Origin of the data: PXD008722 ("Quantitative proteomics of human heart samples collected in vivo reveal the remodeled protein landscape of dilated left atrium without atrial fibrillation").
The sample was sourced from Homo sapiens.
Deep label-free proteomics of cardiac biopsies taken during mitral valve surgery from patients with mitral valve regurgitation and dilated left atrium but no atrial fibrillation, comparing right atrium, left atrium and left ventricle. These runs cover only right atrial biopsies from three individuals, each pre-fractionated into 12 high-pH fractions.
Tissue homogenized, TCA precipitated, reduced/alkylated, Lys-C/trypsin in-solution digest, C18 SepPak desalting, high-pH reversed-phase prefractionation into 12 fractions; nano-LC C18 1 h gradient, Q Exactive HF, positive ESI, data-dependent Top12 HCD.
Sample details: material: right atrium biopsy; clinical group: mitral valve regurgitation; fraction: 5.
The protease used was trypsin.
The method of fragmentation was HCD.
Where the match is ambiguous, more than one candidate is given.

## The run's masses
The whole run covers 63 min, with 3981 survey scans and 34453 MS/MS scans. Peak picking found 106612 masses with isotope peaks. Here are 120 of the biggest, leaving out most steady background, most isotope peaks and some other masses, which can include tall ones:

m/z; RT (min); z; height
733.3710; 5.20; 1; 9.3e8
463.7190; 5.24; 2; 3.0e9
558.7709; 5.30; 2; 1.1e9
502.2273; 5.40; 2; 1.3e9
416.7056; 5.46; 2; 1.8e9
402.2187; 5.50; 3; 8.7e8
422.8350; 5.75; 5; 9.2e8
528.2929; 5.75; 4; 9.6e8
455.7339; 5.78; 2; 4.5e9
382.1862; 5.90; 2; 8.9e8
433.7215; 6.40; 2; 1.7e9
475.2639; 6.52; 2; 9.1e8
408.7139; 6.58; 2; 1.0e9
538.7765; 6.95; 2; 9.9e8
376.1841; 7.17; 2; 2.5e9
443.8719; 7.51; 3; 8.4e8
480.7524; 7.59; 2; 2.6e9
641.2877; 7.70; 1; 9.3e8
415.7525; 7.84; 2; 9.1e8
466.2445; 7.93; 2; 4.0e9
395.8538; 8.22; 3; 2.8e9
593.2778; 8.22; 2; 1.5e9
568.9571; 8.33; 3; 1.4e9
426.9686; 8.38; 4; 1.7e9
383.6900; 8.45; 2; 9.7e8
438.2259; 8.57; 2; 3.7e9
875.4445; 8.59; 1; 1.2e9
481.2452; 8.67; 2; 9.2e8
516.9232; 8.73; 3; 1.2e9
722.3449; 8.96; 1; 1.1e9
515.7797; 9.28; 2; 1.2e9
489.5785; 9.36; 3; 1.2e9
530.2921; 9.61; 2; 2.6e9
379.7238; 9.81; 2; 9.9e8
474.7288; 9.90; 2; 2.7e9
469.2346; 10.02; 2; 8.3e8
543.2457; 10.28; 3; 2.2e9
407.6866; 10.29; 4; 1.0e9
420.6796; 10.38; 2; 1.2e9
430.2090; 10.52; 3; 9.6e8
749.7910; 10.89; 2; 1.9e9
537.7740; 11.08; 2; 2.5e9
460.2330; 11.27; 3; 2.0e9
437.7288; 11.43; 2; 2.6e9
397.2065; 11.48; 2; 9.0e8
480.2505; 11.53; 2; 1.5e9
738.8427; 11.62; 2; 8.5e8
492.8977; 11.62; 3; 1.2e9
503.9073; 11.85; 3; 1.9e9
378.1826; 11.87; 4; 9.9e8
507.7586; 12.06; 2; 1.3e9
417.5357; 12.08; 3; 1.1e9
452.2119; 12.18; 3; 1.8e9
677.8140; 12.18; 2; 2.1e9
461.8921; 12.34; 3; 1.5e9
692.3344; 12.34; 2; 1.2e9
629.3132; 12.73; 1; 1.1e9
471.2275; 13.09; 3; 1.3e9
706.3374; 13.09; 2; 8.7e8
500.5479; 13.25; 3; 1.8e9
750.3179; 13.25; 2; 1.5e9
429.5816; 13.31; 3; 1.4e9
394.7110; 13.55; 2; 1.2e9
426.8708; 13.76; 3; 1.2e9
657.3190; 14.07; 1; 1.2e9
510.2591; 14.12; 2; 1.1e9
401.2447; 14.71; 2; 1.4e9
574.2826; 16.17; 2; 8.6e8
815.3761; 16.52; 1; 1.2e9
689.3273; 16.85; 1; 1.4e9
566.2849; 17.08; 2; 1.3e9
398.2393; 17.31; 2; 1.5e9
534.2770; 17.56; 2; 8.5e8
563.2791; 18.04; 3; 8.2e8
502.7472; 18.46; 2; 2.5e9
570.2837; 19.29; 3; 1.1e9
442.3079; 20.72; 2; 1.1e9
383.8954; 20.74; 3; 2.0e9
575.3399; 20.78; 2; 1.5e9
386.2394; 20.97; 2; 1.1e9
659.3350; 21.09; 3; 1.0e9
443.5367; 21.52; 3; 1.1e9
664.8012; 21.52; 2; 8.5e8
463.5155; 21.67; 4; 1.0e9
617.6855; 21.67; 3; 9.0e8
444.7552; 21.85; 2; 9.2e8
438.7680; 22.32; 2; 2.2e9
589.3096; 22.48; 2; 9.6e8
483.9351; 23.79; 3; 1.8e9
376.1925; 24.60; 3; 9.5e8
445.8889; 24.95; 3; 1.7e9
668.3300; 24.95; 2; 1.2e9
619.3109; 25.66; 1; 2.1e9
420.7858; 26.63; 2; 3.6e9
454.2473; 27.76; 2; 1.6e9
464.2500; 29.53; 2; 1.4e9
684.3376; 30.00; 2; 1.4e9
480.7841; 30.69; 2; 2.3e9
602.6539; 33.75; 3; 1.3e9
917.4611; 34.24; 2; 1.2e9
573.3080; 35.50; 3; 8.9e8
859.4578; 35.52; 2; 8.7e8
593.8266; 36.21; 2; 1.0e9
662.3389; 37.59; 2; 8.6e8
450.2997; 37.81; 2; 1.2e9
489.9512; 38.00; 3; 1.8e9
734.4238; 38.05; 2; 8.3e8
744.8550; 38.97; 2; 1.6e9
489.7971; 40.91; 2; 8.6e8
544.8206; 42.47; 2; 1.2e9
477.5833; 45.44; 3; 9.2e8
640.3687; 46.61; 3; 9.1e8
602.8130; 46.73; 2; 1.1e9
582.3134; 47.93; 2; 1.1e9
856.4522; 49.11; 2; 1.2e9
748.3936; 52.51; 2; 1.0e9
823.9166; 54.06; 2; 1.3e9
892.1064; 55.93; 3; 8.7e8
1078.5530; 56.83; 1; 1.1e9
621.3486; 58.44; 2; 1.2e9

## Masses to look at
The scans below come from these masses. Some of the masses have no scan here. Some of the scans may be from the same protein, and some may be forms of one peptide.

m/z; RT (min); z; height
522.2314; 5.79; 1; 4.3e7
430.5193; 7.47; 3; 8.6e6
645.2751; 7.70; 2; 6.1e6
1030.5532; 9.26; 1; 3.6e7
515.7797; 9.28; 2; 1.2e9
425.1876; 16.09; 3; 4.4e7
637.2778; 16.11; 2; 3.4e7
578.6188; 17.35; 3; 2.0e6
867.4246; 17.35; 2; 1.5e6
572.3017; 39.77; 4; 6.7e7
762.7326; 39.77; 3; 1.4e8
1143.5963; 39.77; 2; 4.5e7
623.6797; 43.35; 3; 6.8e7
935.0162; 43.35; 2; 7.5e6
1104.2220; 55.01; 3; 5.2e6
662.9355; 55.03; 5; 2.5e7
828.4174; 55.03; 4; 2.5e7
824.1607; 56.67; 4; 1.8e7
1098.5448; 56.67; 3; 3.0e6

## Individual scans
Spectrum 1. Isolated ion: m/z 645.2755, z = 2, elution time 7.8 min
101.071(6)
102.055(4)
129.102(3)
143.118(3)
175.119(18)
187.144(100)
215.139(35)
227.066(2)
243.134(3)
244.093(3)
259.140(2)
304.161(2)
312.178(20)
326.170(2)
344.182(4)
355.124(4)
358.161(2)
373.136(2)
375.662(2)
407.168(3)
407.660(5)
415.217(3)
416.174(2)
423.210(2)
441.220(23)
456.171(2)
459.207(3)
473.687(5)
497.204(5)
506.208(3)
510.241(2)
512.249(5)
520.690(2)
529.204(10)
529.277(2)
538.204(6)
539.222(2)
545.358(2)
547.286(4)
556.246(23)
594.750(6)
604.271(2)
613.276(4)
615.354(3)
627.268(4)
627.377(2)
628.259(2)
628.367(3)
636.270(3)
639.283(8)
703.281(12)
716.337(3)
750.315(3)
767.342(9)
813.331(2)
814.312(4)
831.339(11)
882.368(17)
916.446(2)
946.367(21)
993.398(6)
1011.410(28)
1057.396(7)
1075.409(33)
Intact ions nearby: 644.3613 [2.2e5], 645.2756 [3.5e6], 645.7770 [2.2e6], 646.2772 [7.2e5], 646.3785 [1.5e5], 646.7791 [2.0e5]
Candidate peptides:
1. TLEDQM(+15.99)N(+0.98)EHR | 0.99
From: Myosin-7 (MYH7, P12883)
Fragment annotation:
101.071(6) [Q immonium]
102.055(4) [E immonium]
129.102(3) [unknown]
143.118(3) [unknown]
175.119(18) [y_1+]
187.144(100) [a_2+]
215.139(35) [b_2+]
227.066(2) [unknown]
243.134(3) [int(LE)]
244.093(3) [int(DQ)]
259.140(2) [unknown]
304.161(2) [unknown]
312.178(20) [y_2+]
326.170(2) [b_3-H2O+]
344.182(4) [b_3+]
355.124(4) [int(EDQ-H2O)]
358.161(2) [int(LED)]
373.136(2) [int(EDQ)]
375.662(2) [unknown]
407.168(3) [y_6-H2O++]
407.660(5) [y_6-NH3++]
415.217(3) [unknown]
416.174(2) [y_6++]
423.210(2) [y_3-H2O+]
441.220(23) [y_3+]
456.171(2) [unknown]
459.207(3) [b_4+]
473.687(5) [y_7++]
497.204(5) [unknown]
506.208(3) [y_8-CH4SO++]
510.241(2) [unknown]
512.249(5) [unknown]
520.690(2) [unknown]
529.204(10) [y_8-H2O++]
529.277(2) [unknown]
538.204(6) [y_8++]
539.222(2) [y_4-NH3+]
545.358(2) [unknown]
547.286(4) [unknown]
556.246(23) [y_4+]
594.750(6) [y_9++]
604.271(2) [unknown]
613.276(4) [parent-CH4SO++]
615.354(3) [unknown]
627.268(4) [unknown]
627.377(2) [unknown]
628.259(2) [unknown]
628.367(3) [unknown]
636.270(3) [parent-H2O++]
639.283(8) [y_5-CH4SO+]
703.281(12) [y_5+]
716.337(3) [unknown]
750.315(3) [unknown]
767.342(9) [y_6-CH4SO+]
813.331(2) [y_6-H2O+]
814.312(4) [y_6-NH3+]
831.339(11) [y_6+]
882.368(17) [y_7-CH4SO+]
916.446(2) [unknown]
946.367(21) [y_7+]
993.398(6) [unknown]
1011.410(28) [y_8-CH4SO+]
1057.396(7) [y_8-H2O+]
1075.409(33) [y_8+]

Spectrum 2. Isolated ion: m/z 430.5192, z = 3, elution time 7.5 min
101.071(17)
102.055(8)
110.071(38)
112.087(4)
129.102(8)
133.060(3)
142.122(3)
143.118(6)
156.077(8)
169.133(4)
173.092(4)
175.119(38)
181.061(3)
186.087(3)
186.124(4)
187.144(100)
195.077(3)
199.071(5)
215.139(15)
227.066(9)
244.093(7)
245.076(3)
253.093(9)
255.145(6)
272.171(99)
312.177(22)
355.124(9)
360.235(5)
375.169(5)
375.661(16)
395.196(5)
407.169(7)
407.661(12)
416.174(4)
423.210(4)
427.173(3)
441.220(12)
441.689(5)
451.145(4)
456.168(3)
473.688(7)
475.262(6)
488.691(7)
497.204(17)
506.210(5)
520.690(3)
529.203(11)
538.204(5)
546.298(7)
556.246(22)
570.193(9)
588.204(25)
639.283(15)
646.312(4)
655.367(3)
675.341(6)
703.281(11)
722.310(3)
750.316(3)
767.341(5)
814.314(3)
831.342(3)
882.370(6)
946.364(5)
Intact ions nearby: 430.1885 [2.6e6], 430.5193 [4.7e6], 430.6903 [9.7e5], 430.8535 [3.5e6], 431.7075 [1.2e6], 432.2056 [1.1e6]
Same neutral mass as scan 1, at another charge and at about the same time. Recurring here: that scan's y_3+, y_4+, y_5+, y_6+, y_6++, y_7+, y_7++ and y_8++.
Candidate peptides:
1. TLEDQM(+15.99)N(+0.98)EHR | 0.99
From: Myosin-7 (MYH7, P12883)
Fragment annotation:
101.071(17) [Q immonium]
102.055(8) [E immonium]
110.071(38) [H immonium]
112.087(4) [R-NH3 immonium]
129.102(8) [unknown]
133.060(3) [unknown]
142.122(3) [unknown]
143.118(6) [unknown]
156.077(8) [unknown]
169.133(4) [unknown]
173.092(4) [unknown]
175.119(38) [y_1+]
181.061(3) [unknown]
186.087(3) [unknown]
186.124(4) [unknown]
187.144(100) [a_2+]
195.077(3) [unknown]
199.071(5) [unknown]
215.139(15) [b_2+]
227.066(9) [int(ED-H2O)]
244.093(7) [int(DQ)]
245.076(3) [int(ED)]
253.093(9) [unknown]
255.145(6) [unknown]
272.171(99) [unknown]
312.177(22) [y_2+]
355.124(9) [unknown]
360.235(5) [unknown]
375.169(5) [unknown]
375.661(16) [unknown]
395.196(5) [unknown]
407.169(7) [y_6-H2O++]
407.661(12) [y_6-NH3++]
416.174(4) [y_6++]
423.210(4) [y_3-H2O+]
427.173(3) [unknown]
441.220(12) [y_3+]
441.689(5) [y_7-CH4SO++]
451.145(4) [unknown]
456.168(3) [unknown]
473.688(7) [y_7++]
475.262(6) [unknown]
488.691(7) [unknown]
497.204(17) [unknown]
506.210(5) [y_8-CH4SO++]
520.690(3) [unknown]
529.203(11) [y_8-H2O++]
538.204(5) [y_8++]
546.298(7) [unknown]
556.246(22) [y_4+]
570.193(9) [unknown]
588.204(25) [unknown]
639.283(15) [y_5-CH4SO+]
646.312(4) [unknown]
655.367(3) [unknown]
675.341(6) [unknown]
703.281(11) [y_5+]
722.310(3) [unknown]
750.316(3) [unknown]
767.341(5) [y_6-CH4SO+]
814.314(3) [y_6-NH3+]
831.342(3) [y_6+]
882.370(6) [y_7-CH4SO+]
946.364(5) [y_7+]

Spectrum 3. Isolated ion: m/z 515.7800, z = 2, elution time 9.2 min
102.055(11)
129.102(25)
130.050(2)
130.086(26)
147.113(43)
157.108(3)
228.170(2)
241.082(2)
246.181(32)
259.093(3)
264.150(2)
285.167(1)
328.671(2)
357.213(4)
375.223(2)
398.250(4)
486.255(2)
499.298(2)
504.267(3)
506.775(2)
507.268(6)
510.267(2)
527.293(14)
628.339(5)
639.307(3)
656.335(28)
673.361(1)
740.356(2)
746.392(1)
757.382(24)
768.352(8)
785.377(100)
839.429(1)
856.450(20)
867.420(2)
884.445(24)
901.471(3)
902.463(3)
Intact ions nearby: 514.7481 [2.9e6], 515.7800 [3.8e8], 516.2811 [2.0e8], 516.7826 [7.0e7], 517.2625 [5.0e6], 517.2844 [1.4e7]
Candidate peptides:
1. RQLEEEVK | 0.99
From: Myosin-7 (MYH7, P12883)
Fragment annotation:
102.055(11) [E immonium]
129.102(25) [y_1-H2O+]
130.050(2) [unknown]
130.086(26) [y_1-NH3+]
147.113(43) [y_1+]
157.108(3) [unknown]
228.170(2) [y_2-H2O+]
241.082(2) [int(EE-H2O)]
246.181(32) [y_2+]
259.093(3) [int(EE)]
264.150(2) [b_4++]
285.167(1) [b_2+]
328.671(2) [b_5++]
357.213(4) [y_3-H2O+]
375.223(2) [y_3+]
398.250(4) [b_3+]
486.255(2) [y_4-H2O+]
499.298(2) [a_4+]
504.267(3) [y_4+]
506.775(2) [parent-H2O++]
507.268(6) [parent-NH3++]
510.267(2) [b_4-NH3+]
527.293(14) [b_4+]
628.339(5) [a_5+]
639.307(3) [b_5-NH3+]
656.335(28) [b_5+]
673.361(1) [unknown]
740.356(2) [unknown]
746.392(1) [y_6+]
757.382(24) [a_6+]
768.352(8) [b_6-NH3+]
785.377(100) [b_6+]
839.429(1) [unknown]
856.450(20) [a_7+]
867.420(2) [b_7-NH3+]
884.445(24) [b_7+]
901.471(3) [unknown]
902.463(3) [unknown]

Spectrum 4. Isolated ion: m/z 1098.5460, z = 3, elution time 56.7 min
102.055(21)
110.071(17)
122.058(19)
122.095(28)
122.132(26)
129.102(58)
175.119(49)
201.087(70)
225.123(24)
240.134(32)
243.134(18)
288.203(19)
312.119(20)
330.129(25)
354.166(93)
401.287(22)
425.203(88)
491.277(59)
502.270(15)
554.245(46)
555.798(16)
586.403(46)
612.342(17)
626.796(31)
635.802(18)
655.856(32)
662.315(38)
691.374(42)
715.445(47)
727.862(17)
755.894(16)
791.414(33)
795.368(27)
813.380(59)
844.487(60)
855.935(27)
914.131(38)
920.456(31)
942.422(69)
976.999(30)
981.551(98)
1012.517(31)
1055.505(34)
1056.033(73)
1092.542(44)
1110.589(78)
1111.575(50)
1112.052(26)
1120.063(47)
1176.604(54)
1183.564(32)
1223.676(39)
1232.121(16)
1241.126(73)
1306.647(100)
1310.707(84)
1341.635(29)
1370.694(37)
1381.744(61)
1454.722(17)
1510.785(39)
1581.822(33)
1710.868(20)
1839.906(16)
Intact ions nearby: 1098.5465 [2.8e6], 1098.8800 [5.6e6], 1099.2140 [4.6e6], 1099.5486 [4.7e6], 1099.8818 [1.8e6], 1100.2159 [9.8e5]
Candidate peptides:
1. (-17.03)-QLEAEKMELQSALEEAEASLEHEEGKILR | 0.99
From: Myosin-7 (MYH7, P12883)
Fragment annotation:
102.055(21) [E immonium]
110.071(17) [H immonium]
122.058(19) [unknown]
122.095(28) [unknown]
122.132(26) [unknown]
129.102(58) [unknown]
175.119(49) [y_1+]
201.087(70) [int(EA)]
225.123(24) [b_2+]
240.134(32) [unknown]
243.134(18) [int(LE)]
288.203(19) [y_2+]
312.119(20) [int(EAE-H2O)]
330.129(25) [int(EAE)]
354.166(93) [b_3+]
401.287(22) [y_3+]
425.203(88) [b_4+]
491.277(59) [y_8++]
502.270(15) [int(KMEL)]
554.245(46) [b_5+]
555.798(16) [y_9++]
586.403(46) [y_5+]
612.342(17) [y_10++]
626.796(31) [b_11-H2O++]
635.802(18) [b_11++]
655.856(32) [y_11++]
662.315(38) [b_12-H2O++]
691.374(42) [y_12++]
715.445(47) [y_6+]
727.862(17) [b_13++]
755.894(16) [y_13++]
791.414(33) [y_14++]
795.368(27) [b_7-H2O+]
813.380(59) [b_7+]
844.487(60) [y_7+]
855.935(27) [y_15++]
914.131(38) [unknown]
920.456(31) [y_16++]
942.422(69) [b_8+]
976.999(30) [y_17++]
981.551(98) [y_8+]
1012.517(31) [y_18++]
1055.505(34) [b_9+]
1056.033(73) [y_19++]
1092.542(44) [unknown]
1110.589(78) [y_9+]
1111.575(50) [unknown]
1112.052(26) [unknown]
1120.063(47) [y_20++]
1176.604(54) [y_21++]
1183.564(32) [b_10+]
1223.676(39) [y_10+]
1232.121(16) [y_22-H2O++]
1241.126(73) [y_22++]
1306.647(100) [y_23++]
1310.707(84) [y_11+]
1341.635(29) [b_12+]
1370.694(37) [y_24++]
1381.744(61) [y_12+]
1454.722(17) [b_13+]
1510.785(39) [y_13+]
1581.822(33) [y_14+]
1710.868(20) [y_15+]
1839.906(16) [y_16+]

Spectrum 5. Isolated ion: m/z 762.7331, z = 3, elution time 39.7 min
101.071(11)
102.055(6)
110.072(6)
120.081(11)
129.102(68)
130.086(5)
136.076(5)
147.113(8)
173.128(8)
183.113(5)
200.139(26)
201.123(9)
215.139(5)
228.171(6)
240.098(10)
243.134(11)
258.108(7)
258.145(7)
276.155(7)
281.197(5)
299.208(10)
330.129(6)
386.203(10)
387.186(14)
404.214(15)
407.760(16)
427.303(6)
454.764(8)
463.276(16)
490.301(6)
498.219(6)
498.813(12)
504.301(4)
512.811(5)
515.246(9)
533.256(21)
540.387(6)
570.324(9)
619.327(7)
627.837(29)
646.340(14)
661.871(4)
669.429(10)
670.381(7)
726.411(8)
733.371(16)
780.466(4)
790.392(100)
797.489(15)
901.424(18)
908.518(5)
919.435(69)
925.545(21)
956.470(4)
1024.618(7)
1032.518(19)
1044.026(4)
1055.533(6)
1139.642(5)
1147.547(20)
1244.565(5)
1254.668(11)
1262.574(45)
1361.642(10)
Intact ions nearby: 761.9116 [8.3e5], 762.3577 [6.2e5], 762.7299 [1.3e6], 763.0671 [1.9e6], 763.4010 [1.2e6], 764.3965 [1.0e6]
Candidate peptides:
1. AKVKLEQQVDDLEGSLEQEK | 0.99
From: Myosin-7 (MYH7, P12883)
Fragment annotation:
101.071(11) [Q immonium]
102.055(6) [E immonium]
110.072(6) [unknown]
120.081(11) [unknown]
129.102(68) [y_1-H2O+]
130.086(5) [y_1-NH3+]
136.076(5) [unknown]
147.113(8) [y_1+]
173.128(8) [int(SL-CO)]
183.113(5) [b_2-NH3+]
200.139(26) [b_2+]
201.123(9) [int(SL)]
215.139(5) [int(LE-CO)]
228.171(6) [int(KV)]
240.098(10) [int(EQ-H2O)]
243.134(11) [int(LE)]
258.108(7) [int(EQ)]
258.145(7) [y_2-H2O+]
276.155(7) [y_2+]
281.197(5) [b_3-H2O+]
299.208(10) [b_3+]
330.129(6) [int(VDD)]
386.203(10) [y_3-H2O+]
387.186(14) [y_3-NH3+]
404.214(15) [y_3+]
407.760(16) [unknown]
427.303(6) [b_4+]
454.764(8) [b_8-NH3++]
463.276(16) [b_8++]
490.301(6) [unknown]
498.219(6) [unknown]
498.813(12) [unknown]
504.301(4) [b_9-NH3++]
512.811(5) [b_9++]
515.246(9) [y_4-H2O+]
533.256(21) [y_4+]
540.387(6) [b_5+]
570.324(9) [b_10++]
619.327(7) [b_11-NH3++]
627.837(29) [b_11++]
646.340(14) [y_5+]
661.871(4) [unknown]
669.429(10) [b_6+]
670.381(7) [unknown]
726.411(8) [unknown]
733.371(16) [y_6+]
780.466(4) [b_7-NH3+]
790.392(100) [y_7+]
797.489(15) [b_7+]
901.424(18) [y_8-H2O+]
908.518(5) [b_8-NH3+]
919.435(69) [y_8+]
925.545(21) [b_8+]
956.470(4) [unknown]
1024.618(7) [b_9+]
1032.518(19) [y_9+]
1044.026(4) [y_18++]
1055.533(6) [unknown]
1139.642(5) [b_10+]
1147.547(20) [y_10+]
1244.565(5) [y_11-H2O+]
1254.668(11) [b_11+]
1262.574(45) [y_11+]
1361.642(10) [y_12+]

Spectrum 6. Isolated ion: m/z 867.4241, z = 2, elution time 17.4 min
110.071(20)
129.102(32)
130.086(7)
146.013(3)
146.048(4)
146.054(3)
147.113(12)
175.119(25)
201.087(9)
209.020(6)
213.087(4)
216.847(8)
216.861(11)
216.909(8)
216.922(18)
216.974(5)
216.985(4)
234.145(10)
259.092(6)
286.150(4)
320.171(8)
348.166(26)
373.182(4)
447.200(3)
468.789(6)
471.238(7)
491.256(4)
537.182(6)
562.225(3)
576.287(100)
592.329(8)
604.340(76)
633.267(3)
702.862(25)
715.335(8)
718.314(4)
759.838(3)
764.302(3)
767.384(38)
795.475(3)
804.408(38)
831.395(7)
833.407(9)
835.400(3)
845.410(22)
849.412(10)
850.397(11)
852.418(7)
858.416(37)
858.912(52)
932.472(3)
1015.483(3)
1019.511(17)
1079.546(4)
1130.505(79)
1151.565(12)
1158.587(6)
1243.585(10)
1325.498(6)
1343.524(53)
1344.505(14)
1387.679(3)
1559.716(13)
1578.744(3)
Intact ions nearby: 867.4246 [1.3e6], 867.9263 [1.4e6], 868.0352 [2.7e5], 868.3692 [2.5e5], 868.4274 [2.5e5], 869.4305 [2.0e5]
Candidate peptides:
1. AEETQRSVNDLTSQR | 0.99
From: Myosin-7 (MYH7, P12883)
Fragment annotation:
110.071(20) [unknown]
129.102(32) [unknown]
130.086(7) [unknown]
146.013(3) [unknown]
146.048(4) [unknown]
146.054(3) [unknown]
147.113(12) [unknown]
175.119(25) [y_1+]
201.087(9) [b_2+]
209.020(6) [unknown]
213.087(4) [unknown]
216.847(8) [unknown]
216.861(11) [unknown]
216.909(8) [unknown]
216.922(18) [unknown]
216.974(5) [unknown]
216.985(4) [unknown]
234.145(10) [unknown]
259.092(6) [int(EE)]
286.150(4) [y_2-NH3+]
320.171(8) [unknown]
348.166(26) [unknown]
373.182(4) [y_3-NH3+]
447.200(3) [unknown]
468.789(6) [unknown]
471.238(7) [unknown]
491.256(4) [y_4+]
537.182(6) [unknown]
562.225(3) [unknown]
576.287(100) [unknown]
592.329(8) [unknown]
604.340(76) [y_5+]
633.267(3) [unknown]
702.862(25) [y_12++]
715.335(8) [b_6+]
718.314(4) [unknown]
759.838(3) [unknown]
764.302(3) [unknown]
767.384(38) [y_13++]
795.475(3) [unknown]
804.408(38) [unknown]
831.395(7) [unknown]
833.407(9) [y_7+]
835.400(3) [unknown]
845.410(22) [unknown]
849.412(10) [unknown]
850.397(11) [unknown]
852.418(7) [unknown]
858.416(37) [parent-H2O++]
858.912(52) [parent-NH3++]
932.472(3) [y_8+]
1015.483(3) [b_9+]
1019.511(17) [y_9+]
1079.546(4) [unknown]
1130.505(79) [b_10+]
1151.565(12) [unknown]
1158.587(6) [y_10-NH3+]
1243.585(10) [b_11+]
1325.498(6) [unknown]
1343.524(53) [unknown]
1344.505(14) [unknown]
1387.679(3) [y_12-NH3+]
1559.716(13) [b_14+]
1578.744(3) [unknown]

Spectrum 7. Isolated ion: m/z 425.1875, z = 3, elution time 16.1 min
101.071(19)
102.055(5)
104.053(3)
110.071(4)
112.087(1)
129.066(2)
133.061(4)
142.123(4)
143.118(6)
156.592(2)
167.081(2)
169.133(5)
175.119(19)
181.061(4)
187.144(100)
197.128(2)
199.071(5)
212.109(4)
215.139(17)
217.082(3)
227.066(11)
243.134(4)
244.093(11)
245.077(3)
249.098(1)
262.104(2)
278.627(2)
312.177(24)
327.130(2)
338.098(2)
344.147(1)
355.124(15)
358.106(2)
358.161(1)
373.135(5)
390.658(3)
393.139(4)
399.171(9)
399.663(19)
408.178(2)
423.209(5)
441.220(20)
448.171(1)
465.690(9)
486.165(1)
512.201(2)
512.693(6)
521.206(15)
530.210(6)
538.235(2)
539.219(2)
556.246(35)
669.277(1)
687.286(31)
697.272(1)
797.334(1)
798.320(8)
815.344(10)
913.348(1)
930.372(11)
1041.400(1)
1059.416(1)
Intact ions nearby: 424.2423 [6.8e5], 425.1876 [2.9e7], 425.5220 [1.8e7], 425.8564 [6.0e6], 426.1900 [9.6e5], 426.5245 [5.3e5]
Relative to scan 2, this peptide measures about 16.00 Da lighter. Recurring here: scan 2's b_2+, y_1+, y_2+, y_3+ and y_4+. Shifted by that mass, divided by the ion's charge: that scan's y_5+ to 687.29, y_6+ to 815.34, y_6++ to 408.18, y_7+ to 930.37, y_7++ to 465.69.
Candidate peptides:
1. TLEDQMN(+0.98)EHR | 0.99
From: Myosin-7 (MYH7, P12883)
Fragment annotation:
101.071(19) [Q immonium]
102.055(5) [E immonium]
104.053(3) [M immonium]
110.071(4) [H immonium]
112.087(1) [R-NH3 immonium]
129.066(2) [unknown]
133.061(4) [unknown]
142.123(4) [unknown]
143.118(6) [unknown]
156.592(2) [y_2++]
167.081(2) [unknown]
169.133(5) [unknown]
175.119(19) [y_1+]
181.061(4) [unknown]
187.144(100) [a_2+]
197.128(2) [b_2-H2O+]
199.071(5) [unknown]
212.109(4) [y_3-H2O++]
215.139(17) [b_2+]
217.082(3) [int(ED-CO)]
227.066(11) [int(ED-H2O)]
243.134(4) [int(LE)]
244.093(11) [int(DQ)]
245.077(3) [int(ED)]
249.098(1) [unknown]
262.104(2) [unknown]
278.627(2) [y_4++]
312.177(24) [y_2+]
327.130(2) [unknown]
338.098(2) [unknown]
344.147(1) [y_5++]
355.124(15) [int(EDQ-H2O)]
358.106(2) [unknown]
358.161(1) [int(LED)]
373.135(5) [int(EDQ)]
390.658(3) [unknown]
393.139(4) [unknown]
399.171(9) [y_6-H2O++]
399.663(19) [y_6-NH3++]
408.178(2) [y_6++]
423.209(5) [y_3-H2O+]
441.220(20) [y_3+]
448.171(1) [unknown]
465.690(9) [y_7++]
486.165(1) [unknown]
512.201(2) [unknown]
512.693(6) [unknown]
521.206(15) [y_8-H2O++]
530.210(6) [y_8++]
538.235(2) [y_4-H2O+]
539.219(2) [y_4-NH3+]
556.246(35) [y_4+]
669.277(1) [y_5-H2O+]
687.286(31) [y_5+]
697.272(1) [unknown]
797.334(1) [y_6-H2O+]
798.320(8) [y_6-NH3+]
815.344(10) [y_6+]
913.348(1) [y_7-NH3+]
930.372(11) [y_7+]
1041.400(1) [y_8-H2O+]
1059.416(1) [y_8+]

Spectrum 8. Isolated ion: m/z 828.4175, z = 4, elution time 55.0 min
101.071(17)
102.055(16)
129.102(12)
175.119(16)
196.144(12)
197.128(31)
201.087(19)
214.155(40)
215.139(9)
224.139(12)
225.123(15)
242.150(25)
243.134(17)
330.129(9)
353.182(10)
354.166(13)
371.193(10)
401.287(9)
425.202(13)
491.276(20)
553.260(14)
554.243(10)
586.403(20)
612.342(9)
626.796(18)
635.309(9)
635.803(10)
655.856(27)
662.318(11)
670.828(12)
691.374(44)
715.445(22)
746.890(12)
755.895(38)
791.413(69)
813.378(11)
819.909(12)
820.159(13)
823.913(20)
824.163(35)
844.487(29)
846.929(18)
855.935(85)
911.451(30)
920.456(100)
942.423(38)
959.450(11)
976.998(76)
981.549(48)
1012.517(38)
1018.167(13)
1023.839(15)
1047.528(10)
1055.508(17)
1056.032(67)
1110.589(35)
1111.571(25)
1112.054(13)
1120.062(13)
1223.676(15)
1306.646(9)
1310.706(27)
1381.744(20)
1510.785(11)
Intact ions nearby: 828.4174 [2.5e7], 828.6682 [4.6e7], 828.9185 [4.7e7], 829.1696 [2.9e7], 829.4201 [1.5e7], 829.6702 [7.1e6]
Relative to scan 4, this peptide measures about 17.02 Da heavier. Recurring here: scan 4's y_14++, y_15++, y_16++, y_17++, y_18++, y_19++, y_20++ and y_23++. Shifted by that mass: scan 4's b_2+ to 242.15, b_3+ to 371.19, b_8+ to 959.45.
Candidate peptides:
1. QLEAEKMELQSALEEAEASLEHEEGKILR | 0.99
From: Myosin-7 (MYH7, P12883)
Fragment annotation:
101.071(17) [a_1+]
102.055(16) [E immonium]
129.102(12) [unknown]
175.119(16) [y_1+]
196.144(12) [unknown]
197.128(31) [unknown]
201.087(19) [int(EA)]
214.155(40) [a_2+]
215.139(9) [int(LE-CO)]
224.139(12) [b_2-H2O+]
225.123(15) [b_2-NH3+]
242.150(25) [b_2+]
243.134(17) [int(LE)]
330.129(9) [int(EAE)]
353.182(10) [b_3-H2O+]
354.166(13) [b_3-NH3+]
371.193(10) [b_3+]
401.287(9) [y_3+]
425.202(13) [b_4-NH3+]
491.276(20) [y_8++]
553.260(14) [b_5-H2O+]
554.243(10) [b_5-NH3+]
586.403(20) [y_5+]
612.342(9) [y_10++]
626.796(18) [unknown]
635.309(9) [b_11-H2O++]
635.803(10) [b_11-NH3++]
655.856(27) [y_11++]
662.318(11) [unknown]
670.828(12) [b_12-H2O++]
691.374(44) [y_12++]
715.445(22) [y_6+]
746.890(12) [y_13-H2O++]
755.895(38) [y_13++]
791.413(69) [y_14++]
813.378(11) [b_7-NH3+]
819.909(12) [unknown]
820.159(13) [unknown]
823.913(20) [parent-H2O++++]
824.163(35) [parent-NH3++++]
844.487(29) [y_7+]
846.929(18) [y_15-H2O++]
855.935(85) [y_15++]
911.451(30) [y_16-H2O++]
920.456(100) [y_16++]
942.423(38) [b_8-NH3+]
959.450(11) [b_8+]
976.998(76) [y_17++]
981.549(48) [y_8+]
1012.517(38) [y_18++]
1018.167(13) [unknown]
1023.839(15) [y_27+++]
1047.528(10) [y_19-NH3++]
1055.508(17) [b_9-NH3+]
1056.032(67) [y_19++]
1110.589(35) [y_9+]
1111.571(25) [unknown]
1112.054(13) [unknown]
1120.062(13) [y_20++]
1223.676(15) [y_10+]
1306.646(9) [y_23++]
1310.706(27) [y_11+]
1381.744(20) [y_12+]
1510.785(11) [y_13+]

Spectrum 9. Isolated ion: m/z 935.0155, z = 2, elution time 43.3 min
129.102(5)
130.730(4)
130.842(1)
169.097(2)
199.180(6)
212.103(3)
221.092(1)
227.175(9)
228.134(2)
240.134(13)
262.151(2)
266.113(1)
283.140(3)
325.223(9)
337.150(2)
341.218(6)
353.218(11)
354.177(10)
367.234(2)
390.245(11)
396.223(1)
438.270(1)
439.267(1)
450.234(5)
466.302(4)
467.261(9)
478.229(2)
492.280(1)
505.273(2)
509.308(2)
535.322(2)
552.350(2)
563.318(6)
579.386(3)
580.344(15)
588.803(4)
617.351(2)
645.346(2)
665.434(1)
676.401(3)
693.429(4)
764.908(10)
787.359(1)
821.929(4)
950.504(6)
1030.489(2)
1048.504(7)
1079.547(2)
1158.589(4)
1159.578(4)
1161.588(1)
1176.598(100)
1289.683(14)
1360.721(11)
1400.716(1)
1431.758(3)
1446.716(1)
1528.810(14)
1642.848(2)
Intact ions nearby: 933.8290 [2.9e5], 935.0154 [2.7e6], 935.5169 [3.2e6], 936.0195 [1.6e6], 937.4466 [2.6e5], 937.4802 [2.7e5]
Candidate peptides:
1. ILNPAAIPEGQFIDSRK | 0.99
From: Myosin-7 (MYH7, P12883)
Fragment annotation:
129.102(5) [y_1-H2O+]
130.730(4) [unknown]
130.842(1) [unknown]
169.097(2) [int(PA)]
199.180(6) [a_2+]
212.103(3) [int(NP)]
221.092(1) [unknown]
227.175(9) [b_2+]
228.134(2) [int(LN)]
240.134(13) [int(PAA)]
262.151(2) [unknown]
266.113(1) [unknown]
283.140(3) [int(NPA)]
325.223(9) [unknown]
337.150(2) [unknown]
341.218(6) [b_3+]
353.218(11) [int(PAAI)]
354.177(10) [int(NPAA)]
367.234(2) [unknown]
390.245(11) [y_3+]
396.223(1) [int(LNPA)]
438.270(1) [b_4+]
439.267(1) [unknown]
450.234(5) [unknown]
466.302(4) [unknown]
467.261(9) [unknown]
478.229(2) [unknown]
492.280(1) [b_5-NH3+]
505.273(2) [y_4+]
509.308(2) [b_5+]
535.322(2) [unknown]
552.350(2) [a_6+]
563.318(6) [b_6-NH3+]
579.386(3) [unknown]
580.344(15) [b_6+]
588.803(4) [y_10++]
617.351(2) [unknown]
645.346(2) [y_11++]
665.434(1) [a_7+]
676.401(3) [b_7-NH3+]
693.429(4) [b_7+]
764.908(10) [y_14++]
787.359(1) [unknown]
821.929(4) [y_15++]
950.504(6) [y_8+]
1030.489(2) [unknown]
1048.504(7) [unknown]
1079.547(2) [y_9+]
1158.589(4) [y_10-H2O+]
1159.578(4) [y_10-NH3+]
1161.588(1) [unknown]
1176.598(100) [y_10+]
1289.683(14) [y_11+]
1360.721(11) [y_12+]
1400.716(1) [unknown]
1431.758(3) [y_13+]
1446.716(1) [unknown]
1528.810(14) [y_14+]
1642.848(2) [y_15+]

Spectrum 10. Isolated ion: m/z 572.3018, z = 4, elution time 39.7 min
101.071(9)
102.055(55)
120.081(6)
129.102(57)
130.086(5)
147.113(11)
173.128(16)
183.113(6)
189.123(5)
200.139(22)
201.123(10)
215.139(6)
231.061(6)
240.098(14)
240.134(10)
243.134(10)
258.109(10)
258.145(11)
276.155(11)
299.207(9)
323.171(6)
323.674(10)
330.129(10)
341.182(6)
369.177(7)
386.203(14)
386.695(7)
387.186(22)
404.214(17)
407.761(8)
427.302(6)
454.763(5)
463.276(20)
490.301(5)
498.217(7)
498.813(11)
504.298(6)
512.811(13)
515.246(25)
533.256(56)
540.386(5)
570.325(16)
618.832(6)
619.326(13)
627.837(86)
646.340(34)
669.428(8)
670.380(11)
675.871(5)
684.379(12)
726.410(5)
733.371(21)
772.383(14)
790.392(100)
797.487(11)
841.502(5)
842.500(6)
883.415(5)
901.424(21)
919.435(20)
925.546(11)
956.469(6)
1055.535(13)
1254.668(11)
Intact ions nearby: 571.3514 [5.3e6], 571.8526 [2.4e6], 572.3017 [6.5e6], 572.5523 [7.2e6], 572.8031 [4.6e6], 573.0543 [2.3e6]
Same neutral mass as scan 5, at another charge and at about the same time. Shared peaks include that scan's y_1+, y_2+, y_3+, y_4+, y_5+, y_6+, y_7+ and y_8+.
Candidate peptides:
1. AKVKLEQQVDDLEGSLEQEK | 0.99
From: Myosin-7 (MYH7, P12883)
Fragment annotation:
101.071(9) [Q immonium]
102.055(55) [E immonium]
120.081(6) [unknown]
129.102(57) [y_1-H2O+]
130.086(5) [y_1-NH3+]
147.113(11) [y_1+]
173.128(16) [int(SL-CO)]
183.113(6) [b_2-NH3+]
189.123(5) [unknown]
200.139(22) [b_2+]
201.123(10) [int(SL)]
215.139(6) [int(LE-CO)]
231.061(6) [int(DD)]
240.098(14) [int(EQ-H2O)]
240.134(10) [unknown]
243.134(10) [int(LE)]
258.109(10) [int(EQ)]
258.145(11) [y_2-H2O+]
276.155(11) [y_2+]
299.207(9) [b_3+]
323.171(6) [unknown]
323.674(10) [y_5++]
330.129(10) [int(VDD)]
341.182(6) [unknown]
369.177(7) [unknown]
386.203(14) [y_3-H2O+]
386.695(7) [y_7-H2O++]
387.186(22) [y_3-NH3+]
404.214(17) [y_3+]
407.761(8) [unknown]
427.302(6) [b_4+]
454.763(5) [b_8-NH3++]
463.276(20) [b_8++]
490.301(5) [unknown]
498.217(7) [unknown]
498.813(11) [unknown]
504.298(6) [b_9-NH3++]
512.811(13) [b_9++]
515.246(25) [y_4-H2O+]
533.256(56) [y_4+]
540.386(5) [b_5+]
570.325(16) [b_10++]
618.832(6) [b_11-H2O++]
619.326(13) [b_11-NH3++]
627.837(86) [b_11++]
646.340(34) [y_5+]
669.428(8) [b_6+]
670.380(11) [unknown]
675.871(5) [b_12-NH3++]
684.379(12) [b_12++]
726.410(5) [unknown]
733.371(21) [y_6+]
772.383(14) [y_7-H2O+]
790.392(100) [y_7+]
797.487(11) [b_7+]
841.502(5) [unknown]
842.500(6) [unknown]
883.415(5) [unknown]
901.424(21) [y_8-H2O+]
919.435(20) [y_8+]
925.546(11) [b_8+]
956.469(6) [unknown]
1055.535(13) [unknown]
1254.668(11) [b_11+]

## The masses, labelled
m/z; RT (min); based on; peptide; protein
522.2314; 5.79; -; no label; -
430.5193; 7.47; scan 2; TLEDQM(+15.99)N(+0.98)EHR; MYH7
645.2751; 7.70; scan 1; TLEDQM(+15.99)N(+0.98)EHR; MYH7
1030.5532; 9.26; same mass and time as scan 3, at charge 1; RQLEEEVK; MYH7
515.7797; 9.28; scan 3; RQLEEEVK; MYH7
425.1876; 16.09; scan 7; TLEDQMN(+0.98)EHR; MYH7
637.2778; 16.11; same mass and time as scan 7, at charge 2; TLEDQMN(+0.98)EHR; MYH7
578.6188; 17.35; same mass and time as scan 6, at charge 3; AEETQRSVNDLTSQR; MYH7
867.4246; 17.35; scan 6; AEETQRSVNDLTSQR; MYH7
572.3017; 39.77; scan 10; AKVKLEQQVDDLEGSLEQEK; MYH7
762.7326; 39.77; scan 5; AKVKLEQQVDDLEGSLEQEK; MYH7
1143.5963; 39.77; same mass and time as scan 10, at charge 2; AKVKLEQQVDDLEGSLEQEK; MYH7
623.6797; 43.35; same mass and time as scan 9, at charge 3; ILNPAAIPEGQFIDSRK; MYH7
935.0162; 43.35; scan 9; ILNPAAIPEGQFIDSRK; MYH7
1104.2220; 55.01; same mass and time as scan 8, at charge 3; QLEAEKMELQSALEEAEASLEHEEGKILR; MYH7
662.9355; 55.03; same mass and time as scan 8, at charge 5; QLEAEKMELQSALEEAEASLEHEEGKILR; MYH7
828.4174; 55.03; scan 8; QLEAEKMELQSALEEAEASLEHEEGKILR; MYH7
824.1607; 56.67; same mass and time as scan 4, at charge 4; (-17.03)-QLEAEKMELQSALEEAEASLEHEEGKILR; MYH7
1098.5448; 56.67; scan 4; (-17.03)-QLEAEKMELQSALEEAEASLEHEEGKILR; MYH7

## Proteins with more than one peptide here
- Scans 1, 2, 3, 4, 5, 6, 7, 8, 9 and 10: 6 peptides of Myosin-7 (MYH7, P12883). These scans cover residues 724-740, 1023-1042, 1251-1260, 1263-1277, 1317-1324 and 1532-1560 of its 1935 residues.